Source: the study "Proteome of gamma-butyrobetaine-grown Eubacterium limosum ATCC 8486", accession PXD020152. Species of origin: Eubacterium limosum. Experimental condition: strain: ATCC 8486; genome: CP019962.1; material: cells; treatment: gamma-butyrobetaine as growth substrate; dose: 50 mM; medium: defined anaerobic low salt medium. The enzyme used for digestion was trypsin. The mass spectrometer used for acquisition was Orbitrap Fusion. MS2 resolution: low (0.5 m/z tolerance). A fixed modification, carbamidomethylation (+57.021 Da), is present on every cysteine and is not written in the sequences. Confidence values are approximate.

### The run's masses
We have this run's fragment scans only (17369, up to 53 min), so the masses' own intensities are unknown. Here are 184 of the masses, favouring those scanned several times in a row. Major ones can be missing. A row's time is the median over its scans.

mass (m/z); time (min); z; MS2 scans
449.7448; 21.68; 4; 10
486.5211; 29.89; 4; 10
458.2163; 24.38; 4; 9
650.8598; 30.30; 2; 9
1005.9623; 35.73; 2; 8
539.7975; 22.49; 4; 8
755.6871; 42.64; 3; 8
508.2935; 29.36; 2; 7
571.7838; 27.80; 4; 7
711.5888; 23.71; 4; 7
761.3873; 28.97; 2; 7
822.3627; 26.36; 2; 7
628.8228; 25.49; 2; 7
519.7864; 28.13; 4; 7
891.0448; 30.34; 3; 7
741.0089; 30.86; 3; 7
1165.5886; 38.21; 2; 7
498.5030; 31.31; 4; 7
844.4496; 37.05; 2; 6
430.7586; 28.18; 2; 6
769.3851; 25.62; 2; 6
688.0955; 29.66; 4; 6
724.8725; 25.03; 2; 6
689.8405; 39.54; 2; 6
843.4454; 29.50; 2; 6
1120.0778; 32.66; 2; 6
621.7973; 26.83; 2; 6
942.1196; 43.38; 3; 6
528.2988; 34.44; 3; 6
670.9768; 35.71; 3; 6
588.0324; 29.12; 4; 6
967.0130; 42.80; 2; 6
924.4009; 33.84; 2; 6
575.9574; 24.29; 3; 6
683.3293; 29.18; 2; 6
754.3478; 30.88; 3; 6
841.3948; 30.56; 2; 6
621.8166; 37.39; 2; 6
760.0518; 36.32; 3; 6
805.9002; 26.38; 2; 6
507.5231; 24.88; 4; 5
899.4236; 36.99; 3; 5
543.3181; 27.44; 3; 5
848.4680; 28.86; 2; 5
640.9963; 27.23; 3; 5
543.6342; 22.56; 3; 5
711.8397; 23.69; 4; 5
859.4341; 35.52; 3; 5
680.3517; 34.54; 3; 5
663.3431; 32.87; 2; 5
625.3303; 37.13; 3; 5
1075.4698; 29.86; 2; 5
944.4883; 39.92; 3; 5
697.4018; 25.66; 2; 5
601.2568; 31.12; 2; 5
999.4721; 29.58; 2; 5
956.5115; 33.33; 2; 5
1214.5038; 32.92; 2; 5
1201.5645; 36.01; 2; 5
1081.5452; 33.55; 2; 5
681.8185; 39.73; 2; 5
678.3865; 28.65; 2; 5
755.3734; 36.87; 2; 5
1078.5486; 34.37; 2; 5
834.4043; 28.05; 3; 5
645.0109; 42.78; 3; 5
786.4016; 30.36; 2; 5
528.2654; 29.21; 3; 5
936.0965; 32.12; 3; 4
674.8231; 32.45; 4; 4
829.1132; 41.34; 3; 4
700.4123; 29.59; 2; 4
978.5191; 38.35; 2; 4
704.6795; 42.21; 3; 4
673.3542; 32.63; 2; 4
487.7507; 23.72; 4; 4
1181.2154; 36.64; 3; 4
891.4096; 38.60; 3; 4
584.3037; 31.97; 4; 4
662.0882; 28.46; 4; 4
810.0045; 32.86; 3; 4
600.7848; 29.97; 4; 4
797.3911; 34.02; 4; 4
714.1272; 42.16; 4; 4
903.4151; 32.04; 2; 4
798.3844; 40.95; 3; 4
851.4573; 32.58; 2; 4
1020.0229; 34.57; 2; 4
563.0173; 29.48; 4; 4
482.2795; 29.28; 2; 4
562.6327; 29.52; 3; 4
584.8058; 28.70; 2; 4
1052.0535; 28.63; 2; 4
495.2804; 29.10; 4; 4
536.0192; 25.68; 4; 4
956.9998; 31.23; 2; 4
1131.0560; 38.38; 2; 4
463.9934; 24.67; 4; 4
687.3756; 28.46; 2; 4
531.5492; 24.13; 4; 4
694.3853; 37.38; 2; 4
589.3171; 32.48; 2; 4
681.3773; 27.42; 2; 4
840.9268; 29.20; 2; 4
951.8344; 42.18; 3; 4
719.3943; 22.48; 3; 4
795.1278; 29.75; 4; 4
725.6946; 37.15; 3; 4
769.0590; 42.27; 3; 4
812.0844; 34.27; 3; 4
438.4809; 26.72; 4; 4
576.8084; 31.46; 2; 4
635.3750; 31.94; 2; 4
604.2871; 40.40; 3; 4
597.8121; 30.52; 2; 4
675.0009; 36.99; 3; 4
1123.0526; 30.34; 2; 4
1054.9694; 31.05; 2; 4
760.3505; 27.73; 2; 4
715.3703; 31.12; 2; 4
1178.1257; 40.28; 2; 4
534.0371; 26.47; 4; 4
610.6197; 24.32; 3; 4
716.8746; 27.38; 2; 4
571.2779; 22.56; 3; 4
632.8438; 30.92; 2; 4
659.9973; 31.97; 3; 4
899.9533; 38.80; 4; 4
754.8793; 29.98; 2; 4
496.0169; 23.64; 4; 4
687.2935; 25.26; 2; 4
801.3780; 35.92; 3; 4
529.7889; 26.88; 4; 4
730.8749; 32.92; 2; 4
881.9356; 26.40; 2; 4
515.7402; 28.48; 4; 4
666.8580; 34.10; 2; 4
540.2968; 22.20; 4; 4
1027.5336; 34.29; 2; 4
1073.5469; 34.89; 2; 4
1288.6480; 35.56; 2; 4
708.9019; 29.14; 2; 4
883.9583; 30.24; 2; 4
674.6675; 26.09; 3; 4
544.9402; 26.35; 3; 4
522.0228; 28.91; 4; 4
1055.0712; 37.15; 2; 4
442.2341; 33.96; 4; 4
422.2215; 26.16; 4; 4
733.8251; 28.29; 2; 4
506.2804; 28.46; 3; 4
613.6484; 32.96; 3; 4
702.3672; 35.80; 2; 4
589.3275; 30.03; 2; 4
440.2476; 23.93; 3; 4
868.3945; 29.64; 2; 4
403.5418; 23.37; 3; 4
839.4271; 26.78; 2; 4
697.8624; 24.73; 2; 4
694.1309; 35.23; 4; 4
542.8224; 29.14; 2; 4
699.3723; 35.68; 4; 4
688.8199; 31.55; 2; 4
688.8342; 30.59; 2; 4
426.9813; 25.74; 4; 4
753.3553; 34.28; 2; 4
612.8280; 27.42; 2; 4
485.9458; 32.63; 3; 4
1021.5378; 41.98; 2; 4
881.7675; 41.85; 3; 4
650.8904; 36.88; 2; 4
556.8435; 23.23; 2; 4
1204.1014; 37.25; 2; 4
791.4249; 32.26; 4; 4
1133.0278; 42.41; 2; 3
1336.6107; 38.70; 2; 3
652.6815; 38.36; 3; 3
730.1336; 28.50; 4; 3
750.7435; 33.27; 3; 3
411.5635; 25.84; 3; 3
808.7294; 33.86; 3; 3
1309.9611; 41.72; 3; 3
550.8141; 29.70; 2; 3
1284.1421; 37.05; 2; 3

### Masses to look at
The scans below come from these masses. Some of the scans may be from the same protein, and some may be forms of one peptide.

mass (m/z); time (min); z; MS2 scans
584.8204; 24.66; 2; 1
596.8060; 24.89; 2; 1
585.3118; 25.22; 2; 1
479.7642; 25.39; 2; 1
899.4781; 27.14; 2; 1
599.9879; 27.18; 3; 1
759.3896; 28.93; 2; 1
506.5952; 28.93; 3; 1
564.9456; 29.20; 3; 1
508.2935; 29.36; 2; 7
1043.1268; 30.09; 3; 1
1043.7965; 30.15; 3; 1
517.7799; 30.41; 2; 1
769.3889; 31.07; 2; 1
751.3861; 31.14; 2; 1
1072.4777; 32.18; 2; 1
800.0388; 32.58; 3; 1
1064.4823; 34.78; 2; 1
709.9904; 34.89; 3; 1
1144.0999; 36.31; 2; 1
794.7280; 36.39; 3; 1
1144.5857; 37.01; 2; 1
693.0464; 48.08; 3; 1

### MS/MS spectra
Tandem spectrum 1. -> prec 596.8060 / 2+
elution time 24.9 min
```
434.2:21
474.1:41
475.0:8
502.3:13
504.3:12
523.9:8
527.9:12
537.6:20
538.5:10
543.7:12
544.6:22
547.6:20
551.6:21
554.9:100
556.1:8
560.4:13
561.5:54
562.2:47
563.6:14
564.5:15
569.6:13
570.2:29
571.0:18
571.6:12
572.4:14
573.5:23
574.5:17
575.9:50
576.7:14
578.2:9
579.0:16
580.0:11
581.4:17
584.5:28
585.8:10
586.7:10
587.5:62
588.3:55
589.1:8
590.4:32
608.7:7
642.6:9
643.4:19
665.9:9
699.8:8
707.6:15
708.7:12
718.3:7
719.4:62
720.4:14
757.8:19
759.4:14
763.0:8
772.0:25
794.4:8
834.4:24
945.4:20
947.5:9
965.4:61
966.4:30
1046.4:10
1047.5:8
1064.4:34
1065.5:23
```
Shortlist:
- KVMDGVEWTK	0.99
Source protein: D-3-phosphoglycerate dehydrogenase (B2M23_00270, A0AAC9W1P4)
Annotation:
434.2 y3+
474.1 b4+
475.0 b4+ isotope
587.5 precursor-H2O++
719.4 y6+
720.4 y6+ isotope
759.4 b7+
834.4 y7+
945.4 b8+
965.4 y8+
966.4 y8+ isotope
1046.4 b9+
1047.5 b9+ isotope
1064.4 y9+
1065.5 y9+ isotope

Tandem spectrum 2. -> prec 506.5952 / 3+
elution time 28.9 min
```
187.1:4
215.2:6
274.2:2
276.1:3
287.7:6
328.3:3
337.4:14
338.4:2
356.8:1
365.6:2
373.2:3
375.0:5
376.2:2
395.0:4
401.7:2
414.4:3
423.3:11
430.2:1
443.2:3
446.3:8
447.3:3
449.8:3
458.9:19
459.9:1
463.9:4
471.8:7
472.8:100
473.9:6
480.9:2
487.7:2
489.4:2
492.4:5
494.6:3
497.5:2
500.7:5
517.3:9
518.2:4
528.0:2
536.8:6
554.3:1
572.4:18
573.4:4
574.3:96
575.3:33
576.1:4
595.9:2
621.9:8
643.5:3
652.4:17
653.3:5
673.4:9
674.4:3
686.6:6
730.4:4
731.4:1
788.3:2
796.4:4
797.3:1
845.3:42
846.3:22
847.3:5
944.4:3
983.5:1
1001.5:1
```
Shortlist:
- TLLDETGDVGAAVEK	0.99
Source protein: D-3-phosphoglycerate dehydrogenase (B2M23_00270, A0AAC9W1P4)
Annotation:
187.1 a2+
215.2 b2+
276.1 y2+
287.7 y6++
337.4 y7++
365.6 b7++
395.0 y8++
423.3 y9++ or b8++
443.2 b4+
446.3 y4+
447.3 y4+ isotope
472.8 b9++
517.3 y5+
518.2 y5+ isotope
536.8 b11++
572.4 b12++ or b5+
574.3 y6+
575.3 y6+ isotope
621.9 b13++
652.4 y13++
673.4 b6+ or y7+
730.4 b7+
731.4 b7+ isotope
845.3 y9+ or b8+
944.4 b9+
1001.5 b10+

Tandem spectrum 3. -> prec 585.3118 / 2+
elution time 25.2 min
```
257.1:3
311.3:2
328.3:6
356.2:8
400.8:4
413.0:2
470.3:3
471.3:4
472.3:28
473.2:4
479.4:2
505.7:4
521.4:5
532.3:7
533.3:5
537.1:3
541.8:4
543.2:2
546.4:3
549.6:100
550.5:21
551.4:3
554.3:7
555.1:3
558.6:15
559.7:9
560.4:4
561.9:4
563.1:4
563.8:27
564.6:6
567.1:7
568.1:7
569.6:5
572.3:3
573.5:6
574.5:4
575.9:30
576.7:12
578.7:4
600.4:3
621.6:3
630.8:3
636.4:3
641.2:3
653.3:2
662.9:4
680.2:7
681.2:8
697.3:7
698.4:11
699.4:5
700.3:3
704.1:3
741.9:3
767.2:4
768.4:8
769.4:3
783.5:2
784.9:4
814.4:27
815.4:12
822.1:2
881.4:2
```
Shortlist:
- AGAGVNN(deam)IPIDK	0.70
- AGAGVN(deam)NIPIDK	0.20
The doubt is over which residue is modified.
Source protein: D-3-phosphoglycerate dehydrogenase (B2M23_00270, A0AAC9W1P4)
Annotation (top candidate):
257.1 b4+
356.2 b5+
470.3 b6+
472.3 y4+
473.2 y4+ isotope
549.6 y11++
575.9 precursor-H2O++
681.2 b8-NH3+
698.4 b8+
699.4 b8+ isotope
814.4 y7+
815.4 y7+ isotope

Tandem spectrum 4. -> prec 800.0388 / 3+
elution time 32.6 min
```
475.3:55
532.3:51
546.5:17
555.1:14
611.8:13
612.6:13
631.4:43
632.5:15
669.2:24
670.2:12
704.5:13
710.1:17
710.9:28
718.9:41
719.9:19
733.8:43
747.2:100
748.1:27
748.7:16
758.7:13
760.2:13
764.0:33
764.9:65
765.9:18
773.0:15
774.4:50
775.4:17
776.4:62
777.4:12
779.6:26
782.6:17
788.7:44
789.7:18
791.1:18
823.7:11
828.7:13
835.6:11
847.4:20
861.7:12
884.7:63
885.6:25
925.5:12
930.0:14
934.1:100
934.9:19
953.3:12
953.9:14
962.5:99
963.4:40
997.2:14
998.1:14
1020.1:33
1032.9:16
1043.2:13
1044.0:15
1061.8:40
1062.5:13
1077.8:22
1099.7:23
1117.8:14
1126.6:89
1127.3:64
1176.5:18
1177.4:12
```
Shortlist:
- NRGEWAYTMIDVDSEVGDNVK	0.99
Source protein: D-3-phosphoglycerate dehydrogenase (B2M23_00270, A0AAC9W1P4)
Annotation:
475.3 y4+
532.3 y5+
611.8 b10++
631.4 y6+
632.5 y6+ isotope
710.9 y13++
718.9 b12++
776.4 b13++
847.4 y8+
884.7 b15++
934.1 b16++
962.5 y9+
963.4 y9+ isotope
1020.1 b18++
1126.6 b20++
1176.5 y11+
1177.4 y11+ isotope

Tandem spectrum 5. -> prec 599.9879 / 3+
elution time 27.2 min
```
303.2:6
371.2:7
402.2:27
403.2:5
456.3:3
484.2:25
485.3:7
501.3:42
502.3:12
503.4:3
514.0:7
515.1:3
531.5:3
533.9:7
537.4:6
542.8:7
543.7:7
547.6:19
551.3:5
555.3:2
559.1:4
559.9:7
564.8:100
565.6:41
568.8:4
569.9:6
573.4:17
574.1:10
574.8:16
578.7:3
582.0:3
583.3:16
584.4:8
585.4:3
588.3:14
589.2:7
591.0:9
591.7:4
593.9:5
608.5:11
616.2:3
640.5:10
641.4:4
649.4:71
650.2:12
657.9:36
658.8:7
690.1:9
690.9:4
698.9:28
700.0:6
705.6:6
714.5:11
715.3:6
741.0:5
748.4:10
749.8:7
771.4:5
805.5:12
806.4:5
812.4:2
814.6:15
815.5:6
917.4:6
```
Shortlist:
- AVEAIVNDNTGNVVVQR	0.99
Source protein: ATP-dependent 6-phosphofructokinase (pfkA, A0AAC9QW46)
Annotation:
303.2 y2+
371.2 b4+
402.2 y3+
403.2 y3+ isotope
484.2 b5+
485.3 b5+ isotope
501.3 y4+
502.3 y4+ isotope
551.3 y10++
583.3 b6+
584.4 b6+ isotope
591.0 b12-H2O++
608.5 y11++
640.5 b13-H2O++
649.4 b13++
657.9 y12++
690.1 b14-H2O++
698.9 b14++
714.5 y6+ or y13++
748.4 b15++
771.4 y7+
805.5 y15-H2O++
814.6 y15++

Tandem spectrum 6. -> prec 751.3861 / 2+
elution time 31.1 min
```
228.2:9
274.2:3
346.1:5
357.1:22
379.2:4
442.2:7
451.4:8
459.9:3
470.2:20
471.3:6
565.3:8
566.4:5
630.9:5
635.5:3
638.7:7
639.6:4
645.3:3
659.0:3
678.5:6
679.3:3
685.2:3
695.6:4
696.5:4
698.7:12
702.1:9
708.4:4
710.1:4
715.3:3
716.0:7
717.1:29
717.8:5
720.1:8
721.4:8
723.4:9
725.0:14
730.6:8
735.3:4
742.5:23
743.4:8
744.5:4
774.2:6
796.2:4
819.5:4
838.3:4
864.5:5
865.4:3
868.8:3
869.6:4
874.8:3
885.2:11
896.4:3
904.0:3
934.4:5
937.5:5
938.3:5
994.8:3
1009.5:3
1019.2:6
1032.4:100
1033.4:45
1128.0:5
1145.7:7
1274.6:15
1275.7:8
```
Shortlist:
- VQELPADALNFER	0.99
Source protein: DUF2207 domain-containing protein (PTZ04_14355, A0ABT5UR45)
Annotation:
228.2 b2+
357.1 b3+
442.2 a4+
451.4 y3+
470.2 b4+
471.3 b4+ isotope
565.3 y4+
678.5 y5+
679.3 y5+ isotope
702.1 y12++
735.3 b7-H2O+
742.5 precursor-H2O++
864.5 y7+
865.4 y7+ isotope
937.5 b9+
1032.4 y9+
1033.4 y9+ isotope
1145.7 y10+
1274.6 y11+
1275.7 y11+ isotope

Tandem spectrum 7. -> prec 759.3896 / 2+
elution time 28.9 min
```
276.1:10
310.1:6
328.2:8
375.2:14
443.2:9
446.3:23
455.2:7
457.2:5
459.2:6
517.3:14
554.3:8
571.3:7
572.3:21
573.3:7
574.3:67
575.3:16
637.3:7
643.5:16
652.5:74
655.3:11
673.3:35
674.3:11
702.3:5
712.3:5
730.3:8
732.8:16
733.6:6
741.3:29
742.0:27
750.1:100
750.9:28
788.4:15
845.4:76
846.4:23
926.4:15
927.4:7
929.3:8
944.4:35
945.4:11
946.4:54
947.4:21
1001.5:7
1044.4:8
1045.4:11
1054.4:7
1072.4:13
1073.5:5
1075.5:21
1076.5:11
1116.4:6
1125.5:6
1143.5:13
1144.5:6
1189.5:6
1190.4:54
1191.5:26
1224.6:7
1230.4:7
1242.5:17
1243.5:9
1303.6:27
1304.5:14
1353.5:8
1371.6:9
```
Same neutral mass as scan 2, at another charge and at about the same time. Recurring here: that scan's b7+, b9+, b10+, y2+, y4+, y5+, y6+ and y13++.
Shortlist:
- TLLDETGDVGAAVEK	0.99
Source protein: D-3-phosphoglycerate dehydrogenase (B2M23_00270, A0AAC9W1P4)
Annotation:
276.1 y2+
310.1 b3-H2O+
328.2 b3+
375.2 y3+
443.2 b4+
446.3 y4+
517.3 y5+
554.3 b5-H2O+
572.3 b5+
573.3 b5+ isotope
574.3 y6+
575.3 y6+ isotope
643.5 y13-H2O++
652.5 y13++
655.3 b6-H2O+
673.3 y7+ or b6+
702.3 a7+
712.3 b7-H2O+
730.3 b7+
750.1 precursor-H2O++
788.4 y8+
845.4 y9+
846.4 y9+ isotope
926.4 b9-H2O+
929.3 y10-NH3+
944.4 b9+
945.4 b9+ isotope
946.4 y10+
947.4 y10+ isotope
1001.5 b10+
1044.4 a11+
1054.4 b11-H2O+
1072.4 b11+
1073.5 b11+ isotope
1075.5 y11+
1076.5 y11+ isotope
1125.5 b12-H2O+
1143.5 b12+
1144.5 b12+ isotope
1190.4 y12+
1191.5 y12+ isotope
1224.6 b13-H2O+
1242.5 b13+
1243.5 b13+ isotope
1303.6 y13+
1304.5 y13+ isotope
1371.6 b14+

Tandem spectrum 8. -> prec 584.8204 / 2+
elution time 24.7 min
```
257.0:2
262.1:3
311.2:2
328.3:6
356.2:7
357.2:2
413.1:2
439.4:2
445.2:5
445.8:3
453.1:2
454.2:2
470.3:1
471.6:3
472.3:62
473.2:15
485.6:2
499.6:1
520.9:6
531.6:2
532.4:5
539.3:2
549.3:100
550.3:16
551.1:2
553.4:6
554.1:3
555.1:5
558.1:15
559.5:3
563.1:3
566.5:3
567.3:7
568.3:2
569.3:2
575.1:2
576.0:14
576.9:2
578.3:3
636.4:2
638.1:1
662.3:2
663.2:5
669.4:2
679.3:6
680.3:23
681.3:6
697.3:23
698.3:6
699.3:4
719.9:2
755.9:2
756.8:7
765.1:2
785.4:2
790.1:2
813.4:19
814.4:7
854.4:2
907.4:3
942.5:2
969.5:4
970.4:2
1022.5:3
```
Shortlist:
- AGAGVNNIPIDK	0.99
Source protein: D-3-phosphoglycerate dehydrogenase (B2M23_00270, A0AAC9W1P4)
Annotation:
262.1 y2+
356.2 b5+
472.3 y4+
473.2 y4+ isotope
520.9 y10++
549.3 y11++
576.0 precursor-H2O++
679.3 b8-H2O+
680.3 b8-NH3+
697.3 b8+
698.3 b8+ isotope
813.4 y7+
814.4 y7+ isotope
907.4 b10+
969.5 y9+
970.4 y9+ isotope

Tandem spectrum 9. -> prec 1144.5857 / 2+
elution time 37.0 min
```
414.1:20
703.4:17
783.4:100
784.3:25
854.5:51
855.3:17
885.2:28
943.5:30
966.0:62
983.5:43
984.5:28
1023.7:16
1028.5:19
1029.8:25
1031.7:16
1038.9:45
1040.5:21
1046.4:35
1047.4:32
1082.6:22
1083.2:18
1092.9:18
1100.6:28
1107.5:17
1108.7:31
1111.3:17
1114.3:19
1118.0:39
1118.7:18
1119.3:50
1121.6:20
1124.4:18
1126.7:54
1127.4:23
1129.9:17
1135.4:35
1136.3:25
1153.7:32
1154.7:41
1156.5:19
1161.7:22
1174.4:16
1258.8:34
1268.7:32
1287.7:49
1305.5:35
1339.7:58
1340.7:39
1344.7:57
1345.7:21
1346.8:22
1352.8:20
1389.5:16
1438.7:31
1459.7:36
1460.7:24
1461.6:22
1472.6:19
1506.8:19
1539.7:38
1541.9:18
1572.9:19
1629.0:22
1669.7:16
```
Shortlist:
- LLDEN(deam)YTVADAVEAPDAILVR	0.90
Source protein: D-3-phosphoglycerate dehydrogenase (B2M23_00270, A0AAC9W1P4)
Annotation:
783.4 y7+
784.3 y7+ isotope
854.5 y8+
855.3 y8+ isotope
983.5 y9+
984.5 y9+ isotope
1031.7 y19++
1082.6 y10+
1153.7 y11+
1268.7 y12+
1305.5 b12+
1339.7 y13+
1340.7 y13+ isotope
1438.7 y14+
1539.7 y15+

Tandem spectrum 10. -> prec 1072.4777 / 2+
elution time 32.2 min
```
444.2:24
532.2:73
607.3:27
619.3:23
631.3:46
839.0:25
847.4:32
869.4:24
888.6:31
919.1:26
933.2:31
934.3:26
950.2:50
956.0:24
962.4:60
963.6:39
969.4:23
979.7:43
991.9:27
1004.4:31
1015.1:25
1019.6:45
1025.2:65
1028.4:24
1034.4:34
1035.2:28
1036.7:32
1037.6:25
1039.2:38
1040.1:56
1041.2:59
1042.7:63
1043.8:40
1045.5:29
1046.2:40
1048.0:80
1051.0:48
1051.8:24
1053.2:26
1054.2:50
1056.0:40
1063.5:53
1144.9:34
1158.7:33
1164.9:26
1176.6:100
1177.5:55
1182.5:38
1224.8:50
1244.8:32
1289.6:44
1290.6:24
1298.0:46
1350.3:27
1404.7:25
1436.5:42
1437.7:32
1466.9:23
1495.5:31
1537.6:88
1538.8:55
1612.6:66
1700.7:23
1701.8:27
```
Compared with scan 4, the neutral mass is about 254.15 Da lighter. Shared peaks include that scan's y5+, y6+, y8+, y9+ and y11+.
Shortlist:
- GEWAYTM(ox)IDVDSEVGDNVK	0.99
Source protein: D-3-phosphoglycerate dehydrogenase (B2M23_00270, A0AAC9W1P4)
Annotation:
444.2 b4+
532.2 y5+
607.3 b5+
631.3 y6+
847.4 y8+
962.4 y9+
963.6 y9+ isotope
979.7 y17++
1035.2 y18-H2O++
1063.5 precursor-H2O++
1176.6 y11+
1177.5 y11+ isotope
1182.5 b10+
1289.6 y12+
1290.6 y12+ isotope
1436.5 y13+
1437.7 y13+ isotope
1495.5 b13-H2O+
1537.6 y14+
1538.8 y14+ isotope
1612.6 b14+
1700.7 y15+
1701.8 y15+ isotope

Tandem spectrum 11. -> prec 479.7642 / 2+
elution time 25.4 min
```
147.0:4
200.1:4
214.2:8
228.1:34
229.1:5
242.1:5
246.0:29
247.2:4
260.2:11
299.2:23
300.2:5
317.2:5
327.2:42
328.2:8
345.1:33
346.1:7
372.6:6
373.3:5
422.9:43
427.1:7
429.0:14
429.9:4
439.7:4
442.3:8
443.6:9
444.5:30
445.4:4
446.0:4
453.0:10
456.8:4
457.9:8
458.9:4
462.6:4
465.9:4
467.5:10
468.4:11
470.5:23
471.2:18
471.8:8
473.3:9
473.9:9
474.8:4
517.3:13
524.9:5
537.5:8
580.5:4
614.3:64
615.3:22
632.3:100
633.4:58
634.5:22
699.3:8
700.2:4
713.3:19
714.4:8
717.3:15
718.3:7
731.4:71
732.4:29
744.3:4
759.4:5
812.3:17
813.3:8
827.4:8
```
Shortlist:
- GGLVDDAAIK	0.99
Source protein: D-3-phosphoglycerate dehydrogenase (B2M23_00270, A0AAC9W1P4)
Annotation:
147.0 y1+
200.1 a3+
228.1 b3+
242.1 y2-H2O+
260.2 y2+
299.2 a4+
327.2 b4+
422.9 y8++
442.3 b5+
517.3 y5+
632.3 y6+
699.3 b8+
700.2 b8+ isotope
713.3 y7-H2O+
731.4 y7+
732.4 y7+ isotope
812.3 b9+
813.3 b9+ isotope
827.4 y8-NH3+

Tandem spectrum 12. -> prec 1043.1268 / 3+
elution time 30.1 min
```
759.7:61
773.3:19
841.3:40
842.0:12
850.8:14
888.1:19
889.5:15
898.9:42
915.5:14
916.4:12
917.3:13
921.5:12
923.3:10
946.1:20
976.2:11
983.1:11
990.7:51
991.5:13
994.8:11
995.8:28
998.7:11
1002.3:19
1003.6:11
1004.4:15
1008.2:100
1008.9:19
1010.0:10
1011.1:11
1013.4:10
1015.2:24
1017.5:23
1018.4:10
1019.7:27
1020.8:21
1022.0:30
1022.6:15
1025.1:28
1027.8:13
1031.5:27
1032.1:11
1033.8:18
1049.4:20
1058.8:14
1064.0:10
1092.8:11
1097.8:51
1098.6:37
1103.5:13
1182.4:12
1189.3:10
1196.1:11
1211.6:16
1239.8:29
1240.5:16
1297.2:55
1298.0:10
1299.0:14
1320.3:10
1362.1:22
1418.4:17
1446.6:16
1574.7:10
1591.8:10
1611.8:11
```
Shortlist:
- EYLENGNIVNSVNYPNCSMGVCN(deam)SVHR	0.75
- EYLENGNIVNSVNYPN(deam)CSMGVCNSVHR	0.10
The doubt is over which residue is modified.
Source protein: D-3-phosphoglycerate dehydrogenase (B2M23_00270, A0AAC9W1P4), if the peptide is right
Annotation (top candidate):
759.7 y13++
773.3 y6+
841.3 y14++
915.5 b8-H2O+
1097.8 y19++
1211.6 y21++
1297.2 y23++
1418.4 y25++
1446.6 b13+

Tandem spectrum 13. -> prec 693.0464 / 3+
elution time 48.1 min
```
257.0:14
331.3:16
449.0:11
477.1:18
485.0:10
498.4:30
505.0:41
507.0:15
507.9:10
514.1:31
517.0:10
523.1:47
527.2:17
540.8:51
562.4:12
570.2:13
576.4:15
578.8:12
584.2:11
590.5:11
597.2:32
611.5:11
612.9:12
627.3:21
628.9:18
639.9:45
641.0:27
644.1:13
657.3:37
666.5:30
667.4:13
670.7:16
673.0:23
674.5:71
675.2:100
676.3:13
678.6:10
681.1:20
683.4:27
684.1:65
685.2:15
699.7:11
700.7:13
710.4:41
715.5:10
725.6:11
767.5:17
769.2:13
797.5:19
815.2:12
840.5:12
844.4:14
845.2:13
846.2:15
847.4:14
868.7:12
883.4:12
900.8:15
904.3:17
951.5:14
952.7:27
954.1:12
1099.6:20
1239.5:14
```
Shortlist: no reliable match

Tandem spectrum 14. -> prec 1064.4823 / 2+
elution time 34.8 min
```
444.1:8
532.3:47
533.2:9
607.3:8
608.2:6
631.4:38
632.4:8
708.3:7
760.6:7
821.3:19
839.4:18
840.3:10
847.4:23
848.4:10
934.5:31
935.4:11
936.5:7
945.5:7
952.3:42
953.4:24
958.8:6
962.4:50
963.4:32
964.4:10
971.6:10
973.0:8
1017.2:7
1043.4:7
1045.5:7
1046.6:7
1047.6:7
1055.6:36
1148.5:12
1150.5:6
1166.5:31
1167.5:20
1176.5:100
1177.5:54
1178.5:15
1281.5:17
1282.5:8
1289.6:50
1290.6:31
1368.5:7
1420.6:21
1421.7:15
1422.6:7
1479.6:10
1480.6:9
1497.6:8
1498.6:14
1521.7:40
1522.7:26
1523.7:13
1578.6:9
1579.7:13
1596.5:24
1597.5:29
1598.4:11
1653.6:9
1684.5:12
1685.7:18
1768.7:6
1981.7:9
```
Against scan 10, this peptide measures about 15.99 Da lighter. Recurring here: scan 10's b4+, b5+, y5+, y6+, y8+, y9+, y11+ and y12+. Shifted by that mass, divided by the ion's charge: scan 10's b10+ to 1166.5, y13+ to 1420.6, y14+ to 1521.7, y17++ to 971.6.
Shortlist:
- GEWAYTMIDVDSEVGDNVK	0.99
Source protein: D-3-phosphoglycerate dehydrogenase (B2M23_00270, A0AAC9W1P4)
Annotation:
444.1 b4+
532.3 y5+
533.2 y5+ isotope
607.3 b5+
631.4 y6+
632.4 y6+ isotope
708.3 b6+
821.3 b7-H2O+
839.4 b7+
840.3 b7+ isotope
847.4 y8+
848.4 y8+ isotope
934.5 b8-H2O+
935.4 b8-H2O+ isotope
945.5 y9-NH3+
952.3 b8+
953.4 b8+ isotope
962.4 y9+
963.4 y9+ isotope
971.6 y17++
1043.4 y10-H2O+
1055.6 precursor-H2O++
1148.5 b10-H2O+
1166.5 b10+
1167.5 b10+ isotope
1176.5 y11+
1177.5 y11+ isotope
1281.5 b11+
1282.5 b11+ isotope
1289.6 y12+
1290.6 y12+ isotope
1368.5 b12+
1420.6 y13+
1421.7 y13+ isotope
1479.6 b13-H2O+
1480.6 b13-H2O+ isotope
1497.6 b13+
1521.7 y14+
1522.7 y14+ isotope
1578.6 b14-H2O+
1653.6 b15+
1768.7 b16+
1981.7 b18+

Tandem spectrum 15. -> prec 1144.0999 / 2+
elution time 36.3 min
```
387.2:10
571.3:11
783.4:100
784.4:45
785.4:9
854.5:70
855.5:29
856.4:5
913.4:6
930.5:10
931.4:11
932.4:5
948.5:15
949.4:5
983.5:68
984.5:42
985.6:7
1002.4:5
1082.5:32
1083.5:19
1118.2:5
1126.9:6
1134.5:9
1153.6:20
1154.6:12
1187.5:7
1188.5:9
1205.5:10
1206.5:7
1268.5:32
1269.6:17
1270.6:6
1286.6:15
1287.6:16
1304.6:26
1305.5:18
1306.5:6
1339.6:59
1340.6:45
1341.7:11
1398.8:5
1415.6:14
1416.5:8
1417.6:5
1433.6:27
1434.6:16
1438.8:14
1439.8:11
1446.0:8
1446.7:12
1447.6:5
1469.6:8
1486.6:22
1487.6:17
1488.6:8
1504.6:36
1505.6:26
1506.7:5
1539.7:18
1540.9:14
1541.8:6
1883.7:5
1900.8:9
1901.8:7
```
Relative to scan 9, the neutral mass is about 0.97 Da lighter. Shared peaks include scan 9's y8+, y9+, y10+, y11+, y12+, y13+, y14+ and y15+.
Shortlist:
- LLDENYTVADAVEAPDAILVR	0.99
Source protein: D-3-phosphoglycerate dehydrogenase (B2M23_00270, A0AAC9W1P4)
Annotation:
387.2 y3+
571.3 y5+
783.4 y7+
784.4 y7+ isotope
854.5 y8+
855.5 y8+ isotope
930.5 b8-H2O+
931.4 b8-NH3+
932.4 b8-NH3+ isotope
948.5 b8+
949.4 b8+ isotope
983.5 y9+
984.5 y9+ isotope
1002.4 b9-NH3+
1082.5 y10+
1083.5 y10+ isotope
1134.5 b10+
1153.6 y11+
1154.6 y11+ isotope
1187.5 b11-H2O+
1188.5 b11-NH3+
1205.5 b11+
1206.5 b11+ isotope
1268.5 y12+
1269.6 y12+ isotope
1286.6 b12-H2O+
1287.6 b12-NH3+
1304.6 b12+
1305.5 b12+ isotope
1339.6 y13+
1340.6 y13+ isotope
1415.6 b13-H2O+
1433.6 b13+
1434.6 b13+ isotope
1438.8 y14+
1439.8 y14+ isotope
1486.6 b14-H2O+
1504.6 b14+
1505.6 b14+ isotope
1539.7 y15+
1540.9 y15+ isotope
1883.7 b18-NH3+
1900.8 b18+
1901.8 b18+ isotope

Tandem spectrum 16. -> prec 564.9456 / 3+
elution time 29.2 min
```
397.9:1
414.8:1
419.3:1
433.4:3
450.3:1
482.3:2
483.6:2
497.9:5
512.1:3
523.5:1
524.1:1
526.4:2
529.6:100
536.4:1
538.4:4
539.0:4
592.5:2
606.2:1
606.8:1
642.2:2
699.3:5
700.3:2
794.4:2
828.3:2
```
Shortlist:
- LHSIVMLAEGCGSYR	0.90
Source protein: ATP-dependent 6-phosphofructokinase (pfkA, A0AAC9QW46)
Annotation:
482.3 y4+
526.4 b10++
699.3 y6+
700.3 y6+ isotope
794.4 b7+
828.3 y7+

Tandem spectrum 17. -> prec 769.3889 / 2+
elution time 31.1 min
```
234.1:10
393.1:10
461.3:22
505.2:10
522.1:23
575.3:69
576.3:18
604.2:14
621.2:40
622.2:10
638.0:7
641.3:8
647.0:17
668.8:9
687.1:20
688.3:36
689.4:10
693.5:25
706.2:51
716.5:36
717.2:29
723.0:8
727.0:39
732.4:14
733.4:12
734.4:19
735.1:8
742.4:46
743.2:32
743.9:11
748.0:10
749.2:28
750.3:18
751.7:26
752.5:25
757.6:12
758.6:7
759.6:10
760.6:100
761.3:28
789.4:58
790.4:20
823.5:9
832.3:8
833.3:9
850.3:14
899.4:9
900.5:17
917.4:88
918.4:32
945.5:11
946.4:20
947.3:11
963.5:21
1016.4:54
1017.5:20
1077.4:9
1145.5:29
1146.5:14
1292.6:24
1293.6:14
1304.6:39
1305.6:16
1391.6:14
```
Shortlist:
- MNFEVQTLNNISK	0.99
Source protein: D-3-phosphoglycerate dehydrogenase (B2M23_00270, A0AAC9W1P4)
Annotation:
234.1 y2+
393.1 b3+
461.3 y4+
505.2 b4-NH3+
522.1 b4+
575.3 y5+
576.3 y5+ isotope
604.2 b5-NH3+
621.2 b5+
622.2 b5+ isotope
638.0 y11-H2O++
647.0 y11++
688.3 y6+
689.4 y6+ isotope
749.2 b6+
760.6 precursor-H2O++
789.4 y7+
790.4 y7+ isotope
832.3 b7-H2O+
833.3 b7-NH3+
850.3 b7+
899.4 y8-H2O+
917.4 y8+
918.4 y8+ isotope
945.5 b8-H2O+
946.4 b8-NH3+
947.3 b8-NH3+ isotope
963.5 b8+
1016.4 y9+
1017.5 y9+ isotope
1077.4 b9+
1145.5 y10+
1146.5 y10+ isotope
1292.6 y11+
1293.6 y11+ isotope
1304.6 b11+
1305.6 b11+ isotope
1391.6 b12+

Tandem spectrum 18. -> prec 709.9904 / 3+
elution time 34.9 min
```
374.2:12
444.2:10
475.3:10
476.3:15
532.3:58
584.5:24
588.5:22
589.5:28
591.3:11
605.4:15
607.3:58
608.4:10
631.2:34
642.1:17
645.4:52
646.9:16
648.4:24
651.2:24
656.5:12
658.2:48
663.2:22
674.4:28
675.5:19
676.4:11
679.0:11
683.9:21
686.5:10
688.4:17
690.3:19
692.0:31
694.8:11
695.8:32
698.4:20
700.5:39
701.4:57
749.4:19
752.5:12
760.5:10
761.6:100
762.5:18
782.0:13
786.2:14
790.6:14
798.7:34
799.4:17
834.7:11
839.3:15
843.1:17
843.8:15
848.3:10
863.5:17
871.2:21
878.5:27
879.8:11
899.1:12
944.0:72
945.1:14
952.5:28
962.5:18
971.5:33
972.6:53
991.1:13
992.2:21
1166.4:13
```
Same neutral mass as scan 14, in a different charge state and at about the same time. Shared peaks include that scan's b5+, b7+, b8+, b10+, y5+, y6+, y9+ and y17++.
Shortlist:
- GEWAYTMIDVDSEVGDNVK	0.99
Source protein: D-3-phosphoglycerate dehydrogenase (B2M23_00270, A0AAC9W1P4)
Annotation:
444.2 b4+
475.3 y4+
532.3 y5+
607.3 b5+
608.4 b5+ isotope
631.2 y6+
645.4 y12++
690.3 b6-H2O+
749.4 b13++
760.5 y7+
761.6 y14++
798.7 b14++
839.3 b7+
843.1 y15++
878.5 y16++
952.5 b8+
962.5 y9+
971.5 y17++
1166.4 b10+

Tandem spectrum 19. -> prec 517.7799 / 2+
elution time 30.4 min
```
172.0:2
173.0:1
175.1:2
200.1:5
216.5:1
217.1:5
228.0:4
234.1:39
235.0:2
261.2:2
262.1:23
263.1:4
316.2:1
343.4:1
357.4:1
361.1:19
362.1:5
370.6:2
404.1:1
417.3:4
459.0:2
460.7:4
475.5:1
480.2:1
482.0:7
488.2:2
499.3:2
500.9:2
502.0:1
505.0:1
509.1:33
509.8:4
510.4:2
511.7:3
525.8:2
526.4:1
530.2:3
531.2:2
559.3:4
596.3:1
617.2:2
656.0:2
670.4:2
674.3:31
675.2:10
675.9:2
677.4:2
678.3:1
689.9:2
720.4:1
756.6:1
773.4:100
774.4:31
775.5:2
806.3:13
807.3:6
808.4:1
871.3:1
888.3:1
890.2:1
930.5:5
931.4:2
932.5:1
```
Shortlist:
- NFVDADILK	0.99
Source protein: D-3-phosphoglycerate dehydrogenase (B2M23_00270, A0AAC9W1P4)
Annotation:
234.1 a2+
262.1 b2+
361.1 b3+
362.1 b3+ isotope
460.7 y8++
488.2 y4+
509.1 precursor-H2O++
530.2 b5-NH3+
559.3 y5+
674.3 y6+
675.2 y6+ isotope
773.4 y7+
774.4 y7+ isotope

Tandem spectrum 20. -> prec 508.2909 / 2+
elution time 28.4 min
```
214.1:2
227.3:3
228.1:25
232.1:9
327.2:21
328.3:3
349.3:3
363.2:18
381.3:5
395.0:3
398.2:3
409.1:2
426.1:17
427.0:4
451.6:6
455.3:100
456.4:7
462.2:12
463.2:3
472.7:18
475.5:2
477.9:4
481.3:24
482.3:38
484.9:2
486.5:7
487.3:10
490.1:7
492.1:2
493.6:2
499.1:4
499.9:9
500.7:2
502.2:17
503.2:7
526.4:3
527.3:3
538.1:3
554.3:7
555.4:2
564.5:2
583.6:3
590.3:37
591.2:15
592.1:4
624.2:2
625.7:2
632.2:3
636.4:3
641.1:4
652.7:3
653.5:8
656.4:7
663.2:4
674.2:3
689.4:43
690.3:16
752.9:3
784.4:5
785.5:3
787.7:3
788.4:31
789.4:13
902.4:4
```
Shortlist:
- INVVQVMGR	0.99
Source protein: ATP-dependent 6-phosphofructokinase (pfkA, A0AAC9QW46)
Annotation:
214.1 y2-H2O+
228.1 b2+
232.1 y2+
327.2 b3+
363.2 y3+
426.1 b4+
427.0 b4+ isotope
462.2 y4+
463.2 y4+ isotope
526.4 a5+
554.3 b5+
555.4 b5+ isotope
590.3 y5+
591.2 y5+ isotope
636.4 b6-NH3+
689.4 y6+
690.3 y6+ isotope
784.4 b7+
785.5 b7+ isotope
788.4 y7+
789.4 y7+ isotope
902.4 y8+

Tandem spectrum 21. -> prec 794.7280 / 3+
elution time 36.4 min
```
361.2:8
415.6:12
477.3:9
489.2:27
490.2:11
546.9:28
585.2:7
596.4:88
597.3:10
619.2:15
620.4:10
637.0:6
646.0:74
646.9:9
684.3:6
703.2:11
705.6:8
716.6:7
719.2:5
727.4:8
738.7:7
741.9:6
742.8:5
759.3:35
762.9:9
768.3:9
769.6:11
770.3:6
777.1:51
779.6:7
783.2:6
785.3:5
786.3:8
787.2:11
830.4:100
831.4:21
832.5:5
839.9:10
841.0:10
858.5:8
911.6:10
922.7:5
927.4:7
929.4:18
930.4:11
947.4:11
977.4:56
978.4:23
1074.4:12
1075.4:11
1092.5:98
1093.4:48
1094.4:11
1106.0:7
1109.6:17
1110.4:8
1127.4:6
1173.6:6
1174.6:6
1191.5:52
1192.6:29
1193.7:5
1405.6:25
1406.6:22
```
Shortlist:
- TALEDGTVAAYVVDFPNEETLK	0.99
Source protein: D-3-phosphoglycerate dehydrogenase (B2M23_00270, A0AAC9W1P4)
Annotation:
361.2 y3+
415.6 y7++
489.2 y8++
546.9 b11++ or y9++
596.4 b12++
619.2 y5+
646.0 y11++ or b13++
703.2 b14++
727.4 y12++
759.3 a8+
762.9 y13++
777.1 b15++
787.2 b8+
830.4 y7+
831.4 y7+ isotope
858.5 b9+
927.4 y17++
929.4 b10+
930.4 b10+ isotope
947.4 b18++
977.4 y8+
978.4 y8+ isotope
1074.4 y9-H2O+ or b11-H2O+
1092.5 y9+ or b11+
1106.0 y20++
1109.6 b21-H2O++
1174.6 y10-NH3+
1191.5 y10+ or b12+
1405.6 b14+
1406.6 b14+ isotope

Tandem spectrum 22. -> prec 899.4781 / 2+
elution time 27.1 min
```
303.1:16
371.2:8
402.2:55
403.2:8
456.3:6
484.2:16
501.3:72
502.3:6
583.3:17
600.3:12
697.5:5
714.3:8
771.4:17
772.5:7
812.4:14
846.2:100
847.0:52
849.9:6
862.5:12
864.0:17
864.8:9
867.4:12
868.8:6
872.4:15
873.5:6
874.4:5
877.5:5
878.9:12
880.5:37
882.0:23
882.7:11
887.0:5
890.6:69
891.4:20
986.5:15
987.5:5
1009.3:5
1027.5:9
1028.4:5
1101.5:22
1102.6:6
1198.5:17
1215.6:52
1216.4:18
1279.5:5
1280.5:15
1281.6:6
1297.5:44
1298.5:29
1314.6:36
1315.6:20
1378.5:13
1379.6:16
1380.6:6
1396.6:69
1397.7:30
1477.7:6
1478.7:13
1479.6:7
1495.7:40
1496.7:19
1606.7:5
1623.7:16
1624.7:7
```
The same neutral mass as scan 5, in a different charge state and at about the same time. The peaks in common include that scan's b4+, b5+, b6+, y2+, y3+, y4+ and y7+.
Shortlist:
- AVEAIVNDNTGNVVVQR	0.99
Source protein: ATP-dependent 6-phosphofructokinase (pfkA, A0AAC9QW46)
Annotation:
303.1 y2+
371.2 b4+
402.2 y3+
403.2 y3+ isotope
456.3 a5+
484.2 b5+
501.3 y4+
502.3 y4+ isotope
583.3 b6+
600.3 y5+
771.4 y7+
772.5 y7+ isotope
812.4 b8+
864.0 y16++
872.4 y8+
873.5 y8+ isotope
890.6 precursor-H2O++
986.5 y9+
987.5 y9+ isotope
1027.5 b10+
1028.4 b10+ isotope
1101.5 y10+
1102.6 y10+ isotope
1198.5 b12+
1215.6 y11+
1216.4 y11+ isotope
1279.5 b13-H2O+
1280.5 b13-NH3+
1281.6 b13-NH3+ isotope
1297.5 b13+
1298.5 b13+ isotope
1314.6 y12+
1315.6 y12+ isotope
1379.6 b14-NH3+
1380.6 b14-NH3+ isotope
1396.6 b14+
1397.7 b14+ isotope
1477.7 b15-H2O+
1478.7 b15-NH3+
1479.6 b15-NH3+ isotope
1495.7 b15+
1496.7 b15+ isotope
1606.7 b16-NH3+
1623.7 b16+
1624.7 b16+ isotope

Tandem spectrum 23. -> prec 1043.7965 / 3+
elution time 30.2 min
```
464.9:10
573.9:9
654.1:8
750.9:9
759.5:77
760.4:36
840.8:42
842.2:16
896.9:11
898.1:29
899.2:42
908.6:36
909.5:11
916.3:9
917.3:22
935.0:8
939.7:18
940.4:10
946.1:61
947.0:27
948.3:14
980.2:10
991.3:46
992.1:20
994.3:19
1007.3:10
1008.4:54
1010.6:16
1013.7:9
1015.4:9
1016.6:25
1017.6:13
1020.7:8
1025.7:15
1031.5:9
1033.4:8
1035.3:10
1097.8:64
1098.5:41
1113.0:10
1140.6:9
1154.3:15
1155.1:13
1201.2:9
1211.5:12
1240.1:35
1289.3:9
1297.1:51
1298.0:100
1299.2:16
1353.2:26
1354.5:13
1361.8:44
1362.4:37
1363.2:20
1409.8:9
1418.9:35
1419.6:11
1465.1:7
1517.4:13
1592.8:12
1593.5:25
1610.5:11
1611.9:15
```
Shortlist:
- EYLENGN(deam)IVNSVNYPNCSMGVCNSVHR picked at isotope +2	0.50
- EYLEN(deam)GNIVNSVNYPNCSMGVCNSVHR picked at isotope +2	0.30
- EYLENGNIVNSVN(deam)YPNCSMGVCNSVHR picked at isotope +2	0.05
Source protein: D-3-phosphoglycerate dehydrogenase (B2M23_00270, A0AAC9W1P4)
Annotation (top candidate):
464.9 y8++
573.9 y10++
759.5 y13++
840.8 y14++
898.1 y15++
908.6 y24+++
916.3 b8-H2O+
917.3 b8-NH3+
946.1 y25+++
991.3 y17++ or b17++
1015.4 b9-H2O+
1033.4 b9+
1035.3 b18++
1097.8 y19++
1154.3 y20++
1211.5 y21++
1240.1 y22++
1297.1 y23++
1361.8 y24++
1517.4 y13+

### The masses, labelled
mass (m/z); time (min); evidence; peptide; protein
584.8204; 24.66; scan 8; AGAGVNNIPIDK; D-3-phosphoglycerate dehydrogenase (A0AAC9W1P4)
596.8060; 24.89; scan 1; KVMDGVEWTK; D-3-phosphoglycerate dehydrogenase (A0AAC9W1P4)
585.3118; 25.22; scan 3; AGAGVNN(deam)IPIDK (site uncertain); D-3-phosphoglycerate dehydrogenase (A0AAC9W1P4)
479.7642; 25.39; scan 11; GGLVDDAAIK; D-3-phosphoglycerate dehydrogenase (A0AAC9W1P4)
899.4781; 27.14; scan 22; AVEAIVNDNTGNVVVQR; pfkA
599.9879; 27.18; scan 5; AVEAIVNDNTGNVVVQR; pfkA
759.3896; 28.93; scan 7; TLLDETGDVGAAVEK; D-3-phosphoglycerate dehydrogenase (A0AAC9W1P4)
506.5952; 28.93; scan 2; TLLDETGDVGAAVEK; D-3-phosphoglycerate dehydrogenase (A0AAC9W1P4)
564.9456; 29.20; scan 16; LHSIVMLAEGCGSYR; pfkA
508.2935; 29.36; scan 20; INVVQVMGR; pfkA
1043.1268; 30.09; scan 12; EYLENGNIVNSVNYPNCSMGVCN(deam)SVHR (uncertain); D-3-phosphoglycerate dehydrogenase (A0AAC9W1P4), if the peptide is right
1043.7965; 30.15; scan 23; EYLENGN(deam)IVNSVNYPNCSMGVCNSVHR picked at isotope +2 (uncertain); D-3-phosphoglycerate dehydrogenase (A0AAC9W1P4)
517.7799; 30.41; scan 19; NFVDADILK; D-3-phosphoglycerate dehydrogenase (A0AAC9W1P4)
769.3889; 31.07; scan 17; MNFEVQTLNNISK; D-3-phosphoglycerate dehydrogenase (A0AAC9W1P4)
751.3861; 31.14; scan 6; VQELPADALNFER; DUF2207 domain-containing protein (A0ABT5UR45)
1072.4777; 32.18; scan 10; GEWAYTM(ox)IDVDSEVGDNVK; D-3-phosphoglycerate dehydrogenase (A0AAC9W1P4)
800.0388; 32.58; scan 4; NRGEWAYTMIDVDSEVGDNVK; D-3-phosphoglycerate dehydrogenase (A0AAC9W1P4)
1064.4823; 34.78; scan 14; GEWAYTMIDVDSEVGDNVK; D-3-phosphoglycerate dehydrogenase (A0AAC9W1P4)
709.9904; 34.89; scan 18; GEWAYTMIDVDSEVGDNVK; D-3-phosphoglycerate dehydrogenase (A0AAC9W1P4)
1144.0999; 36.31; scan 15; LLDENYTVADAVEAPDAILVR; D-3-phosphoglycerate dehydrogenase (A0AAC9W1P4)
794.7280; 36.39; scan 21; TALEDGTVAAYVVDFPNEETLK; D-3-phosphoglycerate dehydrogenase (A0AAC9W1P4)
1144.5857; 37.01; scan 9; LLDEN(deam)YTVADAVEAPDAILVR; D-3-phosphoglycerate dehydrogenase (A0AAC9W1P4)
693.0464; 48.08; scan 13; not assigned; -

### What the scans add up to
- Scans 1, 2, 3, 4, 7, 8, 9, 10, 11, 14, 15, 17, 18, 19, 21 and 23: 11 peptides of D-3-phosphoglycerate dehydrogenase (B2M23_00270, A0AAC9W1P4). These scans cover residues 1-13, 18-38, 57-68, 101-125, 210-218, 232-263, 294-320 and 353-373 of its 389 residues. Scan 12 may belong here too.
- Scans 5, 16, 20 and 22: 3 peptides of ATP-dependent 6-phosphofructokinase (pfkA, A0AAC9QW46). These scans cover residues 162-170, 213-227 and 270-286 of its 318 residues.